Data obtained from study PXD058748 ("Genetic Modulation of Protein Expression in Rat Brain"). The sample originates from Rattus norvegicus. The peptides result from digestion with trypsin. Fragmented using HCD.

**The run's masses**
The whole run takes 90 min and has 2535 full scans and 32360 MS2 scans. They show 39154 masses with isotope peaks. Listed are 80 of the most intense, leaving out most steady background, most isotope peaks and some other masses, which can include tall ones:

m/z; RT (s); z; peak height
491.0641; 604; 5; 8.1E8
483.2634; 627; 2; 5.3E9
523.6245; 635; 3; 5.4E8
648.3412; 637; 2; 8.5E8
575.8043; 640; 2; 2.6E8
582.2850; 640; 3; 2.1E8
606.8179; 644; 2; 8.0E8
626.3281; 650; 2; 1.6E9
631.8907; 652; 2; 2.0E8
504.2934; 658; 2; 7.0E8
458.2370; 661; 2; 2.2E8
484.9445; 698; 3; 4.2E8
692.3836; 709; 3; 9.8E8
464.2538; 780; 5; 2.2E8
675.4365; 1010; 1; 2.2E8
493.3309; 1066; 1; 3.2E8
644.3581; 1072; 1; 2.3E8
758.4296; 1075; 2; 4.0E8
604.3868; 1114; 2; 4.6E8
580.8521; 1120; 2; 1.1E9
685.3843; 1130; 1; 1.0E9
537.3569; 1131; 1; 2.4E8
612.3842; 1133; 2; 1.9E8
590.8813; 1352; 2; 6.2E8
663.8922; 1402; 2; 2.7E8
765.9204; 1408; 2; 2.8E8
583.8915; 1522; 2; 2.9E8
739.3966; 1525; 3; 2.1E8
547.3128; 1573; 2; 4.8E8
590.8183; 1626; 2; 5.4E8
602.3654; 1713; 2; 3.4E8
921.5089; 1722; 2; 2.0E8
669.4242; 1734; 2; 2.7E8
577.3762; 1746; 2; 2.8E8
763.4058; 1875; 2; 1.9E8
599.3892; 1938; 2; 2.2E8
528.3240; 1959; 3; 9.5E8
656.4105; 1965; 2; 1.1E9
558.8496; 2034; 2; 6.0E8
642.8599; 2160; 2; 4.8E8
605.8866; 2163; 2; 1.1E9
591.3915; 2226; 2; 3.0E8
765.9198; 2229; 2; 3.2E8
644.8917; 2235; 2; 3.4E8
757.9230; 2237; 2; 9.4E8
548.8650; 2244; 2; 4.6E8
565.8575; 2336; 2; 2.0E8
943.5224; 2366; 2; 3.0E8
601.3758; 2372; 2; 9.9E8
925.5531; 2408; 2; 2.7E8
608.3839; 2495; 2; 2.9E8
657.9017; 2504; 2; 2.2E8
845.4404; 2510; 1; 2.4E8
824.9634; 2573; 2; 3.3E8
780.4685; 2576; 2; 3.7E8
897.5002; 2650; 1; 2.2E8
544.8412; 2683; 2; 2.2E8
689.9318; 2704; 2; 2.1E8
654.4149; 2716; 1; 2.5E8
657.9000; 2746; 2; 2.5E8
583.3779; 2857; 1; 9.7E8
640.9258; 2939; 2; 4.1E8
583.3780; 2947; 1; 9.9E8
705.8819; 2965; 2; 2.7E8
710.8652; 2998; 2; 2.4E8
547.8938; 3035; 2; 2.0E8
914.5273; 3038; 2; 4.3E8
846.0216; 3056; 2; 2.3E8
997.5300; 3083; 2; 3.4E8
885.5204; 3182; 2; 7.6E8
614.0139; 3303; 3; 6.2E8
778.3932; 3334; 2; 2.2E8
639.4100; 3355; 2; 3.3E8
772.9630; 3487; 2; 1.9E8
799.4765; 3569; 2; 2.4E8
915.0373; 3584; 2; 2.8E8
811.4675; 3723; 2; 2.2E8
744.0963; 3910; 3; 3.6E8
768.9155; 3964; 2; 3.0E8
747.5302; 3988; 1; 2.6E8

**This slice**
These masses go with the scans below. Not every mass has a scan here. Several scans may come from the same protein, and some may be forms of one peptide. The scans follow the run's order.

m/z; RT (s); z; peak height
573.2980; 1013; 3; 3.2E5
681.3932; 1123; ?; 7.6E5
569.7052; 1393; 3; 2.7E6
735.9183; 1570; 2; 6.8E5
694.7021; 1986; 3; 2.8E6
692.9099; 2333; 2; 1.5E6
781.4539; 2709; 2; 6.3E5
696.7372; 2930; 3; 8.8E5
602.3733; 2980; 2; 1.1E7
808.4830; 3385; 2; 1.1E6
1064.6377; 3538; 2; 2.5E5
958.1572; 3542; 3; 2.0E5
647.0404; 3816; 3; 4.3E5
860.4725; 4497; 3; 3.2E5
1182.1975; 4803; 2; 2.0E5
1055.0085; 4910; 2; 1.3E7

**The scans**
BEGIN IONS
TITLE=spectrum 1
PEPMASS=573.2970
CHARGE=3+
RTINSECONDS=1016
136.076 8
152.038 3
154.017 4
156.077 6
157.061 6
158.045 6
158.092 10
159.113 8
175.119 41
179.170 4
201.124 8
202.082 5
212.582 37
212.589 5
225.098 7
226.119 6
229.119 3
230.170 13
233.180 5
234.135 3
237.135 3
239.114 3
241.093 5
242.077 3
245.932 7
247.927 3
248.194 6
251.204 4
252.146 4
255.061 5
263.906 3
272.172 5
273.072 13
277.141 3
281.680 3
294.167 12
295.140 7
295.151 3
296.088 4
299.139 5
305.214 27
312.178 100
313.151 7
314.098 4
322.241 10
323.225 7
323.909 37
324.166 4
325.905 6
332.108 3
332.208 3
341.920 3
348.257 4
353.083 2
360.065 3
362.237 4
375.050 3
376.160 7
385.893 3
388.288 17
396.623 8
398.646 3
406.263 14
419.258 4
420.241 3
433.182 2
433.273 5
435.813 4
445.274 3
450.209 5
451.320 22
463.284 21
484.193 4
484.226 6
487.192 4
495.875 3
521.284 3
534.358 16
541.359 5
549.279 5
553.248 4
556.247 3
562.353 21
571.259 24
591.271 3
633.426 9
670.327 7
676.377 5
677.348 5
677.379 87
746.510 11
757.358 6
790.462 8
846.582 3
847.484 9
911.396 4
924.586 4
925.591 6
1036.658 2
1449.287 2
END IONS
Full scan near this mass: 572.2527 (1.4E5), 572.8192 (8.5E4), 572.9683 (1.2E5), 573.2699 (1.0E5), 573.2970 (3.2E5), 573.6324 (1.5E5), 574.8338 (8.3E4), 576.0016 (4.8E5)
Proposed peptide: [+304.2071]-TGVDLGNSVSGDHR
Confidence: high
Alternative assignments: none
Protein: Similar to UV radiation resistance associated, isoform CRA_d (Uvrag, A6I6F4)
Annotated peaks: 312.18 y2 | 677.38 b4 | 175.12 y1 | 305.21 cleaved tag | 571.26 y5 | 463.28 b2 | 562.35 b3 | 534.36 a3 | 406.26 b1 | 294.17 y2-H2O | 158.09 y1-NH3 | 847.48 b6 | 201.12 internal DL-CO | 790.46 b5 | 670.33 y6 | 484.23 y4 | 757.36 y7 | 202.08 internal NS | 911.40 y9-NH3 | 553.25 y5-H2O | 445.27 b2-H2O | 229.12 internal DL | 295.15 y2-NH3

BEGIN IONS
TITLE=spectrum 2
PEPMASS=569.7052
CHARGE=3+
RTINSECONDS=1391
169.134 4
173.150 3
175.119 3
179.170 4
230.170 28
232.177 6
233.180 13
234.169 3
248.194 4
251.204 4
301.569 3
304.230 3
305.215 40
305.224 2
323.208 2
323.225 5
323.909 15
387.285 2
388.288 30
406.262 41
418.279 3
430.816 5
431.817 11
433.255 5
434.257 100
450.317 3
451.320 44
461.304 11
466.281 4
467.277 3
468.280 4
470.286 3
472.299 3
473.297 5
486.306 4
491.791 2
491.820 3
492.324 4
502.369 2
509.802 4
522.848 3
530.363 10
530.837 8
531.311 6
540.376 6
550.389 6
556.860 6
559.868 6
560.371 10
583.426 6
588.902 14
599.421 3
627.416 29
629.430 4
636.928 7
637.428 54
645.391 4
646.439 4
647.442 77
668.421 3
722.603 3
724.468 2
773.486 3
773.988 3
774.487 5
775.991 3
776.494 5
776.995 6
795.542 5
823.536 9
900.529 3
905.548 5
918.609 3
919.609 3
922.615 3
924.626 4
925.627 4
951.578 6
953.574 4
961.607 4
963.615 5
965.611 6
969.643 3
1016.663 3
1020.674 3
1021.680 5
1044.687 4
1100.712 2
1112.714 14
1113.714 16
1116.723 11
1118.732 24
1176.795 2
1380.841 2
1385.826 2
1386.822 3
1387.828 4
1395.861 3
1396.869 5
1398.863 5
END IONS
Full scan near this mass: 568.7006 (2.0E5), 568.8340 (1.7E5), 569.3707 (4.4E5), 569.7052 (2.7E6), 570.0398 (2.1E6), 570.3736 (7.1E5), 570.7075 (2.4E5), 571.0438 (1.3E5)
Proposed peptide: [+304.2071]-EPPK[+304.2071]PVK[+304.2071]
Confidence: high
Alternative assignments: none
Protein: Uncharacterized protein (Ppp2r5c, A0A8I6AR89)
Annotated peaks: 434.26 b1 | 647.44 y3 | 637.43 y6^2+ | 451.32 y1 | 406.26 a1 | 305.22 cleaved tag | 627.42 internal PPK[+304.2071] | 588.90 y5^2+ | 823.54 internal PPK[+304.2071]PV | 530.84 b4^2+ | 540.38 y4^2+ | 550.39 y2 | 531.31 b2 | 629.43 y3-H2O | 1176.80 y5 | 724.47 internal PPK[+304.2071]P

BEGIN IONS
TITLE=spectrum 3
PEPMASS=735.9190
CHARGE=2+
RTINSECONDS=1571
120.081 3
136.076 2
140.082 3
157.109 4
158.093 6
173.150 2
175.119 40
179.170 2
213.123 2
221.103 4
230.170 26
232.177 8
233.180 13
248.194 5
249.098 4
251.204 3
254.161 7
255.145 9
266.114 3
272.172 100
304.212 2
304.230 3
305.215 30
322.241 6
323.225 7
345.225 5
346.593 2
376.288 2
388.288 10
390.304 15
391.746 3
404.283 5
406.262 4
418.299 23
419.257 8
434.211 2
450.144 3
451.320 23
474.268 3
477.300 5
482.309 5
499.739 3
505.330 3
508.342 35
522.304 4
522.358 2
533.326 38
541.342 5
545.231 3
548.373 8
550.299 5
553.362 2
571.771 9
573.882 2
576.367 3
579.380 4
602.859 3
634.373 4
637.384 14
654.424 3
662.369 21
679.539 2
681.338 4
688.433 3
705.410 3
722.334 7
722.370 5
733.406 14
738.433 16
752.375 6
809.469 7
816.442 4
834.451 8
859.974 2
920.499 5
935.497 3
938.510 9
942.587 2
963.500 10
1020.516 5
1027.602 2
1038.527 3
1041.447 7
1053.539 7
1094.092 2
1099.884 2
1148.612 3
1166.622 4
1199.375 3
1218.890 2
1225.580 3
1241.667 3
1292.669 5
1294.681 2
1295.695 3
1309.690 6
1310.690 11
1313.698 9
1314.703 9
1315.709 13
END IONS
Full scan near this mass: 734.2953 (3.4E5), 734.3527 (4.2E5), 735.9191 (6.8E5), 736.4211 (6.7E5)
Proposed peptide: [+304.2071]-LDEATEGK[+304.2071]
Confidence: high
Alternative assignments: none
Protein: Formin 1 (Fmn1, D4A4Y9)
Annotated peaks: 533.33 b2 | 508.34 y2 | 305.22 cleaved tag | 451.32 y1 | 418.30 b1 | 662.37 b3 | 738.43 y4 | 390.30 a1 | 733.41 b4 | 637.38 y3 | 963.50 b6 | 938.51 y6 | 834.45 b5 | 809.47 y5 | 1053.54 y7 | 1020.52 b7 | 920.50 y6-H2O | 816.44 b5-H2O | 634.37 a3 | 705.41 a4 | 935.50 a6 | 505.33 a2

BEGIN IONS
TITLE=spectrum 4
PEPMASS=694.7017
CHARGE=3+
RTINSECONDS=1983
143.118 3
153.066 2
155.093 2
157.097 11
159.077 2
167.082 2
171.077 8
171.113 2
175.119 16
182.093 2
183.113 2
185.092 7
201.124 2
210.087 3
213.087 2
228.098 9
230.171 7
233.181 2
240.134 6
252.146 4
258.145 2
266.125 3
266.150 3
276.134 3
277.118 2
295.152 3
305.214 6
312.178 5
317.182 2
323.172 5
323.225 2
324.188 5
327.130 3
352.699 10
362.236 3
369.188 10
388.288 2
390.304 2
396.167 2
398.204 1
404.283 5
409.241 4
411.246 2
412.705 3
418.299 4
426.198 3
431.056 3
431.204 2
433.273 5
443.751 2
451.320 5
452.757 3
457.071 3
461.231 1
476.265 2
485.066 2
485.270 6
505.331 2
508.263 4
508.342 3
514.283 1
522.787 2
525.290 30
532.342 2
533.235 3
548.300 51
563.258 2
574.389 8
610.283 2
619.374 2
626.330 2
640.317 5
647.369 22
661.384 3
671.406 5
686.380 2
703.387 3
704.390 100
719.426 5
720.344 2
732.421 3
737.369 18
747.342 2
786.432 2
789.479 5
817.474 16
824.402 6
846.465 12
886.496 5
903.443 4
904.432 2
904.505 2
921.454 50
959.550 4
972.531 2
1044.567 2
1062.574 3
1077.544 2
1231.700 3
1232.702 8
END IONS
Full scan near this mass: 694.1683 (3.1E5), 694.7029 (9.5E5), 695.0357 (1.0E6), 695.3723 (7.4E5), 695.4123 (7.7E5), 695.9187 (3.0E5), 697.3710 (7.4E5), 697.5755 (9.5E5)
Proposed peptide: [+304.2071]-GADVGLSTGVPSPDNVHR
Confidence: high
Alternative assignments: none
Protein: Similar to UV radiation resistance associated, isoform CRA_d (Uvrag, A6I6F4)
Annotated peaks: 704.39 b5 | 548.30 b3 | 921.45 y8 | 525.29 y4 | 647.37 b4 | 737.37 y6 | 817.47 b6 | 175.12 y1 | 157.10 internal VG | 369.19 y6^2+ | 185.09 internal PS | 305.21 cleaved tag | 240.13 internal GLS-H2O | 824.40 y7 | 789.48 a6 | 312.18 y2 | 433.27 b2 | 640.32 y5 | 886.50 b7-H2O | 508.26 y4-NH3 | 903.44 y8-H2O | 362.24 b1 | 295.15 y2-NH3 | 143.12 internal GL-CO | 327.13 internal PDN | 426.20 internal PDNV | 1062.57 b9 | 412.71 y7^2+ | 563.26 internal PDNVH | 1077.54 y10 | 258.15 internal GLS | 411.25 y3 | 619.37 a4 | 904.43 y8-NH3 | 171.11 internal GL | 1044.57 b9-H2O | 686.38 b5-H2O | 183.11 internal LS-H2O | 904.51 b7 | 213.09 internal PD | 720.34 y6-NH3 | 610.28 internal PSPDNV | 159.08 internal TG | 167.08 internal PS-H2O | 201.12 internal LS | 461.23 y8^2+

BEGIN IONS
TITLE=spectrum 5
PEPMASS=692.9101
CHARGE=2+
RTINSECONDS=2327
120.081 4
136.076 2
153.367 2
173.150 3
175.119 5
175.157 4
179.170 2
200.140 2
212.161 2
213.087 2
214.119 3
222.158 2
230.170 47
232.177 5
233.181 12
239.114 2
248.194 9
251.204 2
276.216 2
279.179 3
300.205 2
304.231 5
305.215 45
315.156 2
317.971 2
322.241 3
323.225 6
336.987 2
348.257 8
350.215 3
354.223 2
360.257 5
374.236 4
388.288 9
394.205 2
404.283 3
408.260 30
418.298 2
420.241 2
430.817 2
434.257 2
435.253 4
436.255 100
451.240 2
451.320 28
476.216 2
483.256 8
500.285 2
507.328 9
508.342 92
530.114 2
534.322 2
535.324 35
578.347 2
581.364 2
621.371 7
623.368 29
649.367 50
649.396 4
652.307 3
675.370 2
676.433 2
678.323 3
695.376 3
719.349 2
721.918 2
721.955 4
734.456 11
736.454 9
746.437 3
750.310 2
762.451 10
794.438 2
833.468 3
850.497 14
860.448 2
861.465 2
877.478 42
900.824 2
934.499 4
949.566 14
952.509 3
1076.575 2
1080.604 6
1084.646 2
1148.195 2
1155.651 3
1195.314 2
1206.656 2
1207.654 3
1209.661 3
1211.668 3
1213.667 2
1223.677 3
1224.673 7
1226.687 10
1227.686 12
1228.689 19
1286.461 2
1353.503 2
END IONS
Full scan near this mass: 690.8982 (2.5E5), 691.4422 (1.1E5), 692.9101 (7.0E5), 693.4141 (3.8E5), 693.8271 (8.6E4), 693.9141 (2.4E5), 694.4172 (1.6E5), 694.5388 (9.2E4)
Proposed peptide: [+304.2071]-MVNIDGK[+304.2071]
Confidence: high
Alternative assignments: none
Protein: RCG61209, isoform CRA_b (rCG_61209, A6KEH1)
Annotated peaks: 436.26 b1 | 508.34 y2 | 649.37 b3 | 305.22 cleaved tag | 877.48 b5 | 535.32 b2 | 408.26 a1 | 623.37 y3 | 451.32 y1 | 949.57 y6 | 850.50 y5 | 734.46 a4 | 762.45 b4 | 507.33 a2 | 736.45 y4 | 621.37 a3 | 934.50 b6 | 214.12 internal VN | 833.47 y5-NH3 | 860.45 b5-NH3

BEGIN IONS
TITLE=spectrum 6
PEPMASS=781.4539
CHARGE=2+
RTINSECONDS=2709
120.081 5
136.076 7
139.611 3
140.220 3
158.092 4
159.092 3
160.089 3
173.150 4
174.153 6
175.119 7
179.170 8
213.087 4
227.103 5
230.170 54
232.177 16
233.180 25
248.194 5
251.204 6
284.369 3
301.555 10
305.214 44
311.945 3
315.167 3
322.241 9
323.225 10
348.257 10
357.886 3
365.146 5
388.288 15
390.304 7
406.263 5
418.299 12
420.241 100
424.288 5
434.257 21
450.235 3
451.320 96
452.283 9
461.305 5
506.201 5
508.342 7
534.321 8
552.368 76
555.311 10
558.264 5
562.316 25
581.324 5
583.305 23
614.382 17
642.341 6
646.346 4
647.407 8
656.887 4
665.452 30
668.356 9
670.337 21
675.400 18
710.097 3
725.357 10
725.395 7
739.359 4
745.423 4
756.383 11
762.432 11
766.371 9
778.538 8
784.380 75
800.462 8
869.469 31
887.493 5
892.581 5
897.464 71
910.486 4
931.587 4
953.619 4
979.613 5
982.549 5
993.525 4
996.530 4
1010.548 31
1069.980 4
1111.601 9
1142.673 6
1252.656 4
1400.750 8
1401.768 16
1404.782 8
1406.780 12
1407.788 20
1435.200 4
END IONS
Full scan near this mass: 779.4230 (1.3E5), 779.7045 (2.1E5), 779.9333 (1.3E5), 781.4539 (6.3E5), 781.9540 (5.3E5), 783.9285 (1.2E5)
Proposed peptide: [+304.2071]-DYSNLITK[+304.2071]
Confidence: fairly high
Alternative assignments: none
Protein: Phospholipase D2 (Pld2, P70498)
Annotated peaks: 420.24 b1 | 451.32 y1 | 552.37 y2 | 784.38 b4 | 897.46 b5 | 305.21 cleaved tag | 869.47 a5 | 1010.55 b6 | 665.45 y3 | 583.31 b2 | 670.34 b3 | 756.38 a4 | 555.31 a2 | 766.37 b4-H2O | 1111.60 b7 | 778.54 y4 | 136.08 imm Y | 1142.67 y7 | 642.34 a3 | 982.55 a6 | 365.15 internal YSN | 979.61 y6 | 892.58 y5 | 993.53 b6-NH3 | 315.17 internal SNL

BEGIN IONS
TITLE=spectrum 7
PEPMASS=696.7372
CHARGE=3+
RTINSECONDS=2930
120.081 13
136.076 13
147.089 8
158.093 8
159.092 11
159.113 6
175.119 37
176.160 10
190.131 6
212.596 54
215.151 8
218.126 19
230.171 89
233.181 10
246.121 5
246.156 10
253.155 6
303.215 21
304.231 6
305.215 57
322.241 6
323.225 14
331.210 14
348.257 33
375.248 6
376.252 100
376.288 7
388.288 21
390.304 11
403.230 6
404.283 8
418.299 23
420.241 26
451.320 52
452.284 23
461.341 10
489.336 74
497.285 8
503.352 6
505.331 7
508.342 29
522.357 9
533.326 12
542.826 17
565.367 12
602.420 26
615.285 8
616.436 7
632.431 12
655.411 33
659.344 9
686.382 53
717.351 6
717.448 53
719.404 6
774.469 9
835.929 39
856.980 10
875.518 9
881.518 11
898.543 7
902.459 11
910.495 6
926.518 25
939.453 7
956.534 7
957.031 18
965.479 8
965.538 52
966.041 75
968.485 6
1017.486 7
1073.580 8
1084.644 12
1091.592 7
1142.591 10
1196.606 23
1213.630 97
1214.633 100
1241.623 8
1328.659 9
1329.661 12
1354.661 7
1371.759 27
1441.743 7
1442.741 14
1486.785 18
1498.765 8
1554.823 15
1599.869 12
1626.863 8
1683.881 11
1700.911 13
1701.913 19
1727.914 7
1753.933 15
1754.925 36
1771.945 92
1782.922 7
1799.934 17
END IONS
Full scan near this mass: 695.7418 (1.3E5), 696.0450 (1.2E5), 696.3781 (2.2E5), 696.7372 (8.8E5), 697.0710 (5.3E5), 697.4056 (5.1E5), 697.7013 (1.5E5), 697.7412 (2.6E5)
Proposed peptide: [+304.2071]-AIIDGTESVSRFGK[+304.2071]
Confidence: high
Alternative assignments: none
Protein: Receptor-type tyrosine-protein phosphatase zeta (Ptprz1, Q62656)
Annotated peaks: 376.25 b1 | 489.34 b2 | 305.22 cleaved tag | 686.38 y10^2+ | 717.45 b4 | 451.32 y1 | 348.26 a1 | 655.41 y3 | 508.34 y2 | 1371.76 y10 | 602.42 b3 | 1486.79 y11 | 542.83 y7^2+ | 120.08 imm F | 1084.64 y7 | 1599.87 y12 | 881.52 y5-NH3 | 461.34 a2 | 856.98 y13^2+ | 774.47 b5 | 875.52 b6 | 1073.58 b8-H2O | 898.54 y5 | 1091.59 b8
Further peaks fit a co-eluting peptide: [+304.2071]-DIWPTRDEIQEVER/3 at m/z 697.37, with 175.12 y1 | 403.23 y3 | 533.33 b2 | 719.40 b3 | 902.46 y7 | 1017.49 y8

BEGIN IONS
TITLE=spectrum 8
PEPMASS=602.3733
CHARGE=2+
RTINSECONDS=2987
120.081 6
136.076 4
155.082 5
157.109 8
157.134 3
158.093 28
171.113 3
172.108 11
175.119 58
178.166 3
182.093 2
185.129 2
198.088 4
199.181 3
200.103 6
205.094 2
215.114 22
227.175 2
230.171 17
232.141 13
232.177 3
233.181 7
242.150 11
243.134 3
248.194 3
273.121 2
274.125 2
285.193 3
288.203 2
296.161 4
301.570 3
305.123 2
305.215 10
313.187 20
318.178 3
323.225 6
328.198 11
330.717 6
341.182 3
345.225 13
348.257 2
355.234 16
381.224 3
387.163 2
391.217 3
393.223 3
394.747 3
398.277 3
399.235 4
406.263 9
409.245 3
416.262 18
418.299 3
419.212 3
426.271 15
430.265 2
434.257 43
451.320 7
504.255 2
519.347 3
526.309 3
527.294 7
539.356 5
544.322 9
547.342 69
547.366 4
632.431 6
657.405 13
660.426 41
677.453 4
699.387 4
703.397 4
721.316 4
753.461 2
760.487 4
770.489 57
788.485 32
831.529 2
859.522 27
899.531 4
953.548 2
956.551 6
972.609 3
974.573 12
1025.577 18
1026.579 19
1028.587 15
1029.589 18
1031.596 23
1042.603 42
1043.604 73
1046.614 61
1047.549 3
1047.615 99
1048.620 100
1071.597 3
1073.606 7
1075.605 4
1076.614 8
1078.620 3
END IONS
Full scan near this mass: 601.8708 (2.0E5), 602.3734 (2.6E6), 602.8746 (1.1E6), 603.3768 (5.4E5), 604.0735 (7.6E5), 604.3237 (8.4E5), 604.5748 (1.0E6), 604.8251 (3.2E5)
Proposed peptide: [+304.2071]-ELLQAIGR
Confidence: high
Alternative assignments: none
Protein: Coiled-coil domain containing 177 (Ccdc177, D4A8V2)
Annotated peaks: 547.34 b2 | 175.12 y1 | 770.49 y7 | 434.26 b1 | 660.43 b3 | 788.49 b4 | 158.09 y1-NH3 | 859.52 b5 | 215.11 y2-NH3 | 313.19 internal LQA | 416.26 y4 | 355.23 internal LLQ | 426.27 internal LLQA | 232.14 y2 | 657.41 y6 | 345.23 y3 | 328.20 y3-NH3 | 242.15 internal AIG | 305.22 cleaved tag | 544.32 y5 | 406.26 a1 | 157.11 y1-H2O | 527.29 y5-NH3 | 632.43 a3 | 760.49 a4 | 399.24 y4-NH3 | 519.35 a2 | 972.61 b6 | 831.53 a5 | 753.46 y7-NH3

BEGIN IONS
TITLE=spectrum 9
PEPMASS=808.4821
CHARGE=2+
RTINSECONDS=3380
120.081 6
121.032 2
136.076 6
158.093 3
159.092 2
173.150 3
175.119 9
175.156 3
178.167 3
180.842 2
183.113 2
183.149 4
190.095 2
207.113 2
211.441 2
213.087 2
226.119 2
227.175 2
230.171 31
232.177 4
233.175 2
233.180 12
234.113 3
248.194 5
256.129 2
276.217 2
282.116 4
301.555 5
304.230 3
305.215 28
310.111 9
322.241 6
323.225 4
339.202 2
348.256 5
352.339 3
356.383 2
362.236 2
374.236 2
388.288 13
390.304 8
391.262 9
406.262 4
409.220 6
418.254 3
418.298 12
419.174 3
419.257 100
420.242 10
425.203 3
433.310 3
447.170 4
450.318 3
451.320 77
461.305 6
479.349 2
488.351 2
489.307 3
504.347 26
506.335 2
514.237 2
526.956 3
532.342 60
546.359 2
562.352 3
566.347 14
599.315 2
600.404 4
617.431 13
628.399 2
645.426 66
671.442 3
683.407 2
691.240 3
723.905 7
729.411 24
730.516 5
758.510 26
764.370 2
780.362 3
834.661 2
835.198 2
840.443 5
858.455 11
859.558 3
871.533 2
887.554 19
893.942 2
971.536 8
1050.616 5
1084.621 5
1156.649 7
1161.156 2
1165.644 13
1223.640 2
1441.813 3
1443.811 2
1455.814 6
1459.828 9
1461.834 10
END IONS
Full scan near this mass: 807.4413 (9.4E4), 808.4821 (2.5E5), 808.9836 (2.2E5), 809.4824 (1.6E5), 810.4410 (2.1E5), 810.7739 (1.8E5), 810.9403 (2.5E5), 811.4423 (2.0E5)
Proposed peptide: [+304.2071]-NLLLEYDK[+304.2071]
Confidence: high
Alternative assignments: none
Protein: GRIP and coiled-coil domain-containing protein 2 (Gcc2, D3ZZL9)
Annotated peaks: 419.26 b1 | 451.32 y1 | 645.43 b3 | 532.34 b2 | 305.22 cleaved tag | 758.51 b4 | 504.35 a2 | 729.41 y3 | 887.55 b5 | 566.35 y2 | 617.43 a3 | 1165.64 b7 | 858.46 y4 | 391.26 a1 | 971.54 y5 | 136.08 imm Y | 840.44 y4-H2O | 730.52 a4 | 1050.62 b6 | 1084.62 y6 | 859.56 a5 | 433.31 y1-H2O | 227.18 internal LL | 628.40 b3-NH3

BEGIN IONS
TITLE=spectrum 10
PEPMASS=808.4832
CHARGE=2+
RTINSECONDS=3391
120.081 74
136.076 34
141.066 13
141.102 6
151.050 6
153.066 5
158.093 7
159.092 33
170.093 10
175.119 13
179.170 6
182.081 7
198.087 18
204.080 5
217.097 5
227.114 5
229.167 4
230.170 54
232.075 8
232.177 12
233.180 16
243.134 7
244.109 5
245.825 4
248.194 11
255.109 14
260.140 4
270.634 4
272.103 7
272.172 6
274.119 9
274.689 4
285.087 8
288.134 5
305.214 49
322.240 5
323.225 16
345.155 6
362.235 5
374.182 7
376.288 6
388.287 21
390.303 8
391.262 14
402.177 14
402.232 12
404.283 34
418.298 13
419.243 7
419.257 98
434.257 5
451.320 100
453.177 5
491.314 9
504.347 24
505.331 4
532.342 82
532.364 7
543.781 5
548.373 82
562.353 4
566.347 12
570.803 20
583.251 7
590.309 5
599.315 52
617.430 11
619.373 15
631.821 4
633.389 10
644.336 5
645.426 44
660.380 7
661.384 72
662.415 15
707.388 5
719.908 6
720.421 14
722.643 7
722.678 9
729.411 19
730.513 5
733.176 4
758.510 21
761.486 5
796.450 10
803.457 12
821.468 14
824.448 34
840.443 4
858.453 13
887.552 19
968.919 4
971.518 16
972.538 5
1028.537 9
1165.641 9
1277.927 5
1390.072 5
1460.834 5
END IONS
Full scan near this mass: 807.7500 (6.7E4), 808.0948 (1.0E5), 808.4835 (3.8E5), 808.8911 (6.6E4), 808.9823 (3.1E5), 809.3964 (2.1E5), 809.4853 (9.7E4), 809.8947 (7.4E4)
Same precursor as scan 9 and at about the same time. The peaks in common include that scan's b3, b4, b5, b7, y1, y2, y3 and y4.
Proposed peptide: [+304.2071]-NLLLEYDK[+304.2071]
Confidence: high
Alternative assignments: none
Protein: GRIP and coiled-coil domain-containing protein 2 (Gcc2, D3ZZL9)
Annotated peaks: 451.32 y1 | 419.26 b1 | 532.34 b2 | 305.21 cleaved tag | 645.43 b3 | 136.08 imm Y | 504.35 a2 | 758.51 b4 | 729.41 y3 | 887.55 b5 | 391.26 a1 | 858.45 y4 | 566.35 y2 | 617.43 a3 | 1165.64 b7 | 730.51 a4 | 840.44 y4-H2O

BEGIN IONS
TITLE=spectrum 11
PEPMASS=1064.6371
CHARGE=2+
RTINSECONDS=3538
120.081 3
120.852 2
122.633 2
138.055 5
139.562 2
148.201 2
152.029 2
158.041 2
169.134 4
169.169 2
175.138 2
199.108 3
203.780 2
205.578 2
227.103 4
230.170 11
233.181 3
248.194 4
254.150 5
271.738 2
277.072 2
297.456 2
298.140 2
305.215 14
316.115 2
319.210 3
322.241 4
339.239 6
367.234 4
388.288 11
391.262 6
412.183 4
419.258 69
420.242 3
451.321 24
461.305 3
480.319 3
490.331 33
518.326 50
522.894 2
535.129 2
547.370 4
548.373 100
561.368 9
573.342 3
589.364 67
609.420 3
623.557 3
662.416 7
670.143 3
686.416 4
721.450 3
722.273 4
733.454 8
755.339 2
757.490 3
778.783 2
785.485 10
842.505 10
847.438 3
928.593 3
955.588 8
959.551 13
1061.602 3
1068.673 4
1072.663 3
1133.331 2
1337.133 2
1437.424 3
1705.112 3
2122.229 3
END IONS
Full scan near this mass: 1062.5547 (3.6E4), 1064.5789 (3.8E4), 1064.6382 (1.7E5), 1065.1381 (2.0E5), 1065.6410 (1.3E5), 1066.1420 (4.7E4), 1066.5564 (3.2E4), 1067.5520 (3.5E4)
Proposed peptide: [+304.2071]-NVAPVGILTPEANPK[+304.2071]
Confidence: high
Alternative assignments: none
Protein: Transcription factor 20 (Tcf20, A0A8I5YBI4)
Annotated peaks: 548.37 y2 | 419.26 b1 | 589.36 b3 | 518.33 b2 | 490.33 a2 | 451.32 y1 | 305.22 cleaved tag | 959.55 y6 | 785.49 b5 | 842.51 b6 | 561.37 a3 | 955.59 b7 | 733.45 y4 | 662.42 y3 | 391.26 a1 | 254.15 internal PVG | 686.42 b4 | 1068.67 b8 | 367.23 internal VAPV | 412.18 internal PEAN | 227.10 internal PE | 757.49 a5 | 199.11 internal TP | 480.32 internal PVGIL | 298.14 internal PEA

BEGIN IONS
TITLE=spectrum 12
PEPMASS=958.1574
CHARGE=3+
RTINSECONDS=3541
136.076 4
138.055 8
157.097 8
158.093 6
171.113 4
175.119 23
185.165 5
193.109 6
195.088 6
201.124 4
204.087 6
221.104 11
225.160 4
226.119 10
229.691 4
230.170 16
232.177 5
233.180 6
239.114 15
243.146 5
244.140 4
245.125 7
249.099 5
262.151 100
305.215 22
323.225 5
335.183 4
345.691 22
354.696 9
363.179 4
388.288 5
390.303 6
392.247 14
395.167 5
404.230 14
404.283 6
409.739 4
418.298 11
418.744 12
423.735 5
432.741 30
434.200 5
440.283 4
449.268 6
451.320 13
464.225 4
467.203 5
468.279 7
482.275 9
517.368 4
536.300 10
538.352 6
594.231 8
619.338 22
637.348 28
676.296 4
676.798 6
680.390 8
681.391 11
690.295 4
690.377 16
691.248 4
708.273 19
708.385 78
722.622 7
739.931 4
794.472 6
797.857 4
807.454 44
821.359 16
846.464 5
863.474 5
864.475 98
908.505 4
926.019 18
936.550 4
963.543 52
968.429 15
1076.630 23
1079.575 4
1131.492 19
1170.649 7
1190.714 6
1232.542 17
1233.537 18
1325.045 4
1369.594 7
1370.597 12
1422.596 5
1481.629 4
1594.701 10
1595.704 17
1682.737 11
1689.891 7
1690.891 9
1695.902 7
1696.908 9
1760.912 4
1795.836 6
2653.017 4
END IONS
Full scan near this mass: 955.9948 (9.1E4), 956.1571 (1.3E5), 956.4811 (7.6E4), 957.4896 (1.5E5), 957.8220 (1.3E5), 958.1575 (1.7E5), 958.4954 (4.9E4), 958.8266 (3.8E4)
Proposed peptide: [+304.2071]-LEM[+15.9949]AVVLFMVPLC[+57.0215]ITSYC[+57.0215]YSR
Confidence: fairly high
Alternative assignments: none
Protein: Free fatty acid receptor 3 (Ffar3, B2GV46)
Annotated peaks: 262.15 y2 | 864.48 b5 | 963.54 b6 | 1076.63 b7 | 175.12 y1 | 305.22 cleaved tag | 418.30 b1 | 245.13 y2-NH3 | 158.09 y1-NH3 | 390.30 a1 | 846.46 b5-H2O | 244.14 y2-H2O | 136.08 imm Y

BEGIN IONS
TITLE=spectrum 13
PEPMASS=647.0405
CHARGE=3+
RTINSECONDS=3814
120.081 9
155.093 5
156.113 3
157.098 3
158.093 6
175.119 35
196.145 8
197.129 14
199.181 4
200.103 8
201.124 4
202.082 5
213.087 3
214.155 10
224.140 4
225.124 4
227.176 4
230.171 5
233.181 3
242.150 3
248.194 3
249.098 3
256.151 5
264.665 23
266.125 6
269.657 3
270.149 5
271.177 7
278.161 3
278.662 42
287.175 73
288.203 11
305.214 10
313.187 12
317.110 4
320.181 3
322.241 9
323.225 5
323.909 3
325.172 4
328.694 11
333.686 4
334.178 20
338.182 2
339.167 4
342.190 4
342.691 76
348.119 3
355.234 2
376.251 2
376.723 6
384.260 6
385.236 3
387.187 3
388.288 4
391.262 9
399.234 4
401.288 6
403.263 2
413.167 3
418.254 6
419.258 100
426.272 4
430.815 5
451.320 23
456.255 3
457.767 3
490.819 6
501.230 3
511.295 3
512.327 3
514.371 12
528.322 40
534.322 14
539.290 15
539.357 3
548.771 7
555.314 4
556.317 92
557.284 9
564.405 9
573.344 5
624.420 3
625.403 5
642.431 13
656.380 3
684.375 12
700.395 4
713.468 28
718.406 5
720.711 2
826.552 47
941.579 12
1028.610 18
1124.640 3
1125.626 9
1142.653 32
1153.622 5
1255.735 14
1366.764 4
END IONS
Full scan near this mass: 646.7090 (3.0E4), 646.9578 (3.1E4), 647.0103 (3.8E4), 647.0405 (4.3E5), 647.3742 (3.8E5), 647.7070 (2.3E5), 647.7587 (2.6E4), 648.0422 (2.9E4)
Proposed peptide: [+304.2071]-NHQINSDLAQLLLR
Confidence: high
Alternative assignments: none
Protein: Gamma-tubulin complex component (Tubgcp4, A6HPM6)
Annotated peaks: 419.26 b1 | 556.32 b2 | 342.69 b3^2+ | 826.55 y7 | 278.66 b2^2+ | 528.32 a2 | 175.12 y1 | 1142.65 y10 | 713.47 y6 | 334.18 b3-NH3^2+ | 1028.61 y9 | 539.29 b2-NH3 | 1255.74 y11 | 642.43 y5 | 684.38 b3 | 313.19 internal LAQ | 941.58 y8 | 514.37 y4 | 288.20 y2 | 214.16 internal QI-CO | 305.21 cleaved tag | 557.28 b7^2+ | 391.26 a1 | 1125.63 y10-NH3 | 200.10 internal AQ | 271.18 y2-NH3 | 548.77 b7-NH3^2+ | 158.09 y1-NH3 | 266.13 internal HQ | 401.29 y3 | 384.26 y3-NH3 | 625.40 y5-NH3 | 202.08 internal NS | 270.15 b2-NH3^2+ | 399.23 b4^2+ | 227.18 internal LL | 426.27 internal LAQL | 333.69 b3-H2O^2+ | 199.18 internal LL-CO | 1366.76 y12-NH3 | 317.11 internal NSD | 242.15 internal QI | 387.19 internal SDLA | 456.26 b5^2+ | 656.38 a3 | 1124.64 y10-H2O | 269.66 b2-H2O^2+ | 355.23 internal QLL

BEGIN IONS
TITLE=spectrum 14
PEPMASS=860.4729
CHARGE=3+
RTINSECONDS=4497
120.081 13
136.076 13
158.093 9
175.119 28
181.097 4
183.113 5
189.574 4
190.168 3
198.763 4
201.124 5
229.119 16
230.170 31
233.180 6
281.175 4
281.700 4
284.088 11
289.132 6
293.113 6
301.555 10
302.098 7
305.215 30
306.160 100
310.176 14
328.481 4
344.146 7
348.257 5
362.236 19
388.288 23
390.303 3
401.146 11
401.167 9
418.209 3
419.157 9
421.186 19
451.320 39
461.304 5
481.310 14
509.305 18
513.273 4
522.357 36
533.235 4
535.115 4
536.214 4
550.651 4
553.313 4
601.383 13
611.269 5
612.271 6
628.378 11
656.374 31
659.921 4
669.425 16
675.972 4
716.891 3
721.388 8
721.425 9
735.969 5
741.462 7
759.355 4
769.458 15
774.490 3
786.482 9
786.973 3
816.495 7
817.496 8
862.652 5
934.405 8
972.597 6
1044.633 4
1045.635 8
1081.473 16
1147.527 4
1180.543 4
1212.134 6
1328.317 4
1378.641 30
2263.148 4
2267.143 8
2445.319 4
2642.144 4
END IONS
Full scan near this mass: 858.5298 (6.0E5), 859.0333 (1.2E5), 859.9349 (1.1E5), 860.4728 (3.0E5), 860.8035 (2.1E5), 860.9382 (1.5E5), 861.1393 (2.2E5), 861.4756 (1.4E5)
Proposed peptide: [+304.2071]-GFFIK[+304.2071]PTVFGNVQDDMR
Confidence: high
Alternative assignments: none
Protein: Aldehyde dehydrogenase X, mitochondrial (Aldh1b1, Q66HF8)
Annotated peaks: 306.16 y2 | 656.37 b3 | 305.22 cleaved tag | 1378.64 y12 | 175.12 y1 | 421.19 y3 | 362.24 b1 | 509.31 b2 | 1081.47 y9 | 769.46 b4 | 481.31 a2 | 120.08 imm F | 601.38 b5^2+ | 628.38 a3 | 158.09 y1-NH3 | 934.41 y8 | 741.46 b8-NH3^2+ | 289.13 y2-NH3 | 201.12 internal TV | 183.11 internal TV-H2O | 1180.54 y10 | 536.21 y4 | 418.21 internal VFGN

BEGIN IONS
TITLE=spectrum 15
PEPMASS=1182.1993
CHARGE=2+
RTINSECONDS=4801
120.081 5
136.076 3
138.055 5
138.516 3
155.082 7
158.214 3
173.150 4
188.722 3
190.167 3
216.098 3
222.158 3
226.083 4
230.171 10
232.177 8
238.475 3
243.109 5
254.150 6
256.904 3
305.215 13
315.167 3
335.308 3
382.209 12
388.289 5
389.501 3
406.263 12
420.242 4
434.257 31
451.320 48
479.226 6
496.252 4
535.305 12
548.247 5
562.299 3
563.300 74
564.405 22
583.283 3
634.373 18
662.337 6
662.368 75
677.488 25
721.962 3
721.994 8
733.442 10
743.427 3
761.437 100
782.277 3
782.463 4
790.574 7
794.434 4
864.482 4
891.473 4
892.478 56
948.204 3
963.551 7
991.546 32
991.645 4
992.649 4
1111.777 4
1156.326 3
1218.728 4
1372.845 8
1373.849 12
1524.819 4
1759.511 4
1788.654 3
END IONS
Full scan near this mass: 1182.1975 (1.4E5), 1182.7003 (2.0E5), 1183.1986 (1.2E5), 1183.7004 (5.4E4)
Proposed peptide: [+304.2071]-EEVVMVPGVQNSLLLK[+304.2071]
Confidence: high
Alternative assignments: none
Protein: Collagen alpha-1(XIV) chain (Col14a1, A6HRH1)
Annotated peaks: 761.44 b4 | 662.37 b3 | 563.30 b2 | 892.48 b5 | 451.32 y1 | 991.55 b6 | 434.26 b1 | 677.49 y3 | 564.41 y2 | 634.37 a3 | 305.22 cleaved tag | 406.26 a1 | 382.21 internal PGVQ | 1373.85 y10 13C | 535.31 a2 | 733.44 a4 | 1372.85 y10 | 963.55 a6 | 155.08 internal PG | 790.57 y4 | 254.15 internal VPG | 243.11 internal QN | 992.65 y6 13C | 496.25 internal PGVQN | 991.65 y6 | 864.48 a5 | 583.28 internal PGVQNS | 743.43 b4-H2O | 315.17 internal NSL

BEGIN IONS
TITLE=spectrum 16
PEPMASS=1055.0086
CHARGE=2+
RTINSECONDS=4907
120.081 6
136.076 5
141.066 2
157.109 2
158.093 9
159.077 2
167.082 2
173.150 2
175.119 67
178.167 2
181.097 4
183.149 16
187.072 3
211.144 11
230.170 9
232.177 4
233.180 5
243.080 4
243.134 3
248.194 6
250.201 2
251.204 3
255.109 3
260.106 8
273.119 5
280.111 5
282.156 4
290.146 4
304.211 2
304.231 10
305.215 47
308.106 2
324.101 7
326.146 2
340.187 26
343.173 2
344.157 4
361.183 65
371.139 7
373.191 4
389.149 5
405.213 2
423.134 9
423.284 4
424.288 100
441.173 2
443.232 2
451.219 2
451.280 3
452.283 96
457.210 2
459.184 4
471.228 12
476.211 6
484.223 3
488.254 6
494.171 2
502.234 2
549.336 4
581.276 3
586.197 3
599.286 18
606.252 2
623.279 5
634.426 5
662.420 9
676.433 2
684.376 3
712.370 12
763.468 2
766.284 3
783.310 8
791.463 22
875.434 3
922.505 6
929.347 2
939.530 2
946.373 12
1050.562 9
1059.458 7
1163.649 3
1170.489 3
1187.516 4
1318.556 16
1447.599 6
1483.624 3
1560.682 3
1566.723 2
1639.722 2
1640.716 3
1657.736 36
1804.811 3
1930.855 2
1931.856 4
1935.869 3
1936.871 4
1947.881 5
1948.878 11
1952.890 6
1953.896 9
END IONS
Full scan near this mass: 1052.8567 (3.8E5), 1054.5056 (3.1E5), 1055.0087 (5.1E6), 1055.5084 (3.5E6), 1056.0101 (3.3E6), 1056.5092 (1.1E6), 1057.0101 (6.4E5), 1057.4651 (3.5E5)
Proposed peptide: [+304.2071]-FPLEMQIYC[+57.0215]FDADR
Confidence: high
Alternative assignments: none
Protein: Receptor-type tyrosine-protein phosphatase zeta (Ptprz1, Q62656)
Annotated peaks: 424.29 a1 | 452.28 b1 | 175.12 y1 | 361.18 y3 | 305.22 cleaved tag | 1657.74 y13 | 340.19 internal PLE | 791.46 b4 | 599.29 internal PLEMQ | 183.15 internal PL-CO | 1318.56 y10 | 471.23 internal PLEM | 712.37 internal PLEMQI | 946.37 y7 | 211.14 internal PL | 1050.56 b6 | 158.09 y1-NH3 | 423.13 internal C[+57.0215]FD | 662.42 b3 | 783.31 y6 | 260.11 internal MQ | 1059.46 y8 | 371.14 internal EMQ-H2O | 324.10 internal YC[+57.0215] | 120.08 imm F | 1447.60 y11 | 476.21 y4 | 922.51 b5 | 136.08 imm Y | 273.12 y2-NH3 | 623.28 y5 | 280.11 internal C[+57.0215]F-CO | 634.43 a3 | 389.15 internal EMQ | 1187.52 y9 | 373.19 internal MQI | 549.34 b2 | 344.16 y3-NH3 | 459.18 y4-NH3 | 290.15 y2 | 1640.72 y13-NH3 | 243.13 internal LE | 766.28 y6-NH3 | 1560.68 y12 | 586.20 internal YC[+57.0215]FD | 1163.65 b7 | 1170.49 y9-NH3 | 187.07 internal DA | 157.11 y1-H2O | 308.11 internal C[+57.0215]F | 763.47 a4 | 606.25 y5-NH3 | 502.23 internal LEMQ | 405.21 internal QIY | 929.35 y7-NH3 | 494.17 internal C[+57.0215]FDA | 1639.72 y13-H2O | 343.17 y3-H2O | 159.08 internal DA-CO

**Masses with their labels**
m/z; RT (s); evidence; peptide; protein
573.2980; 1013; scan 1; [+304.2071]-TGVDLGNSVSGDHR; Uvrag
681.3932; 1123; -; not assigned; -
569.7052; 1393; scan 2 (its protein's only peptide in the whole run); [+304.2071]-EPPK[+304.2071]PVK[+304.2071]; Ppp2r5c (rests on one peptide)
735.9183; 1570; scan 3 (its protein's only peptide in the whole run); [+304.2071]-LDEATEGK[+304.2071]; Fmn1 (rests on one peptide)
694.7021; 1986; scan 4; [+304.2071]-GADVGLSTGVPSPDNVHR; Uvrag
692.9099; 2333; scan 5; [+304.2071]-MVNIDGK[+304.2071]; RCG61209, isoform CRA_b (A6KEH1)
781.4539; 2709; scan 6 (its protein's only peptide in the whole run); [+304.2071]-DYSNLITK[+304.2071]; Pld2 (rests on one peptide)
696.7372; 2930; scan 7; [+304.2071]-AIIDGTESVSRFGK[+304.2071]; Ptprz1
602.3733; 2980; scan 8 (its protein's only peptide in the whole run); [+304.2071]-ELLQAIGR; Ccdc177 (rests on one peptide)
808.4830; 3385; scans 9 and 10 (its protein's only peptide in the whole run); [+304.2071]-NLLLEYDK[+304.2071]; Gcc2 (rests on one peptide)
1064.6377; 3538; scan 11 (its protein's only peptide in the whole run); [+304.2071]-NVAPVGILTPEANPK[+304.2071]; Tcf20 (rests on one peptide)
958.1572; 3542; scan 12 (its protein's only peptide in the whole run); [+304.2071]-LEM[+15.9949]AVVLFMVPLC[+57.0215]ITSYC[+57.0215]YSR; Ffar3 (rests on one peptide)
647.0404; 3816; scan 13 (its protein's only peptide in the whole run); [+304.2071]-NHQINSDLAQLLLR; Tubgcp4 (rests on one peptide)
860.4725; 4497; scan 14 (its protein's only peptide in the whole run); [+304.2071]-GFFIK[+304.2071]PTVFGNVQDDMR; Aldh1b1 (rests on one peptide)
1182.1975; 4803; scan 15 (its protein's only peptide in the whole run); [+304.2071]-EEVVMVPGVQNSLLLK[+304.2071]; Col14a1 (rests on one peptide)
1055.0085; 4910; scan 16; [+304.2071]-FPLEMQIYC[+57.0215]FDADR; Ptprz1

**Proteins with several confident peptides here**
- Scans 1 and 4: 2 peptides of Similar to UV radiation resistance associated, isoform CRA_d (Uvrag, A6I6F4). These scans cover residues 486-503 and 563-576 of its 698 residues.
- Scans 7 and 16: 2 peptides of Receptor-type tyrosine-protein phosphatase zeta (Ptprz1, Q62656). These scans cover residues 149-162 and 195-208 of its 2316 residues.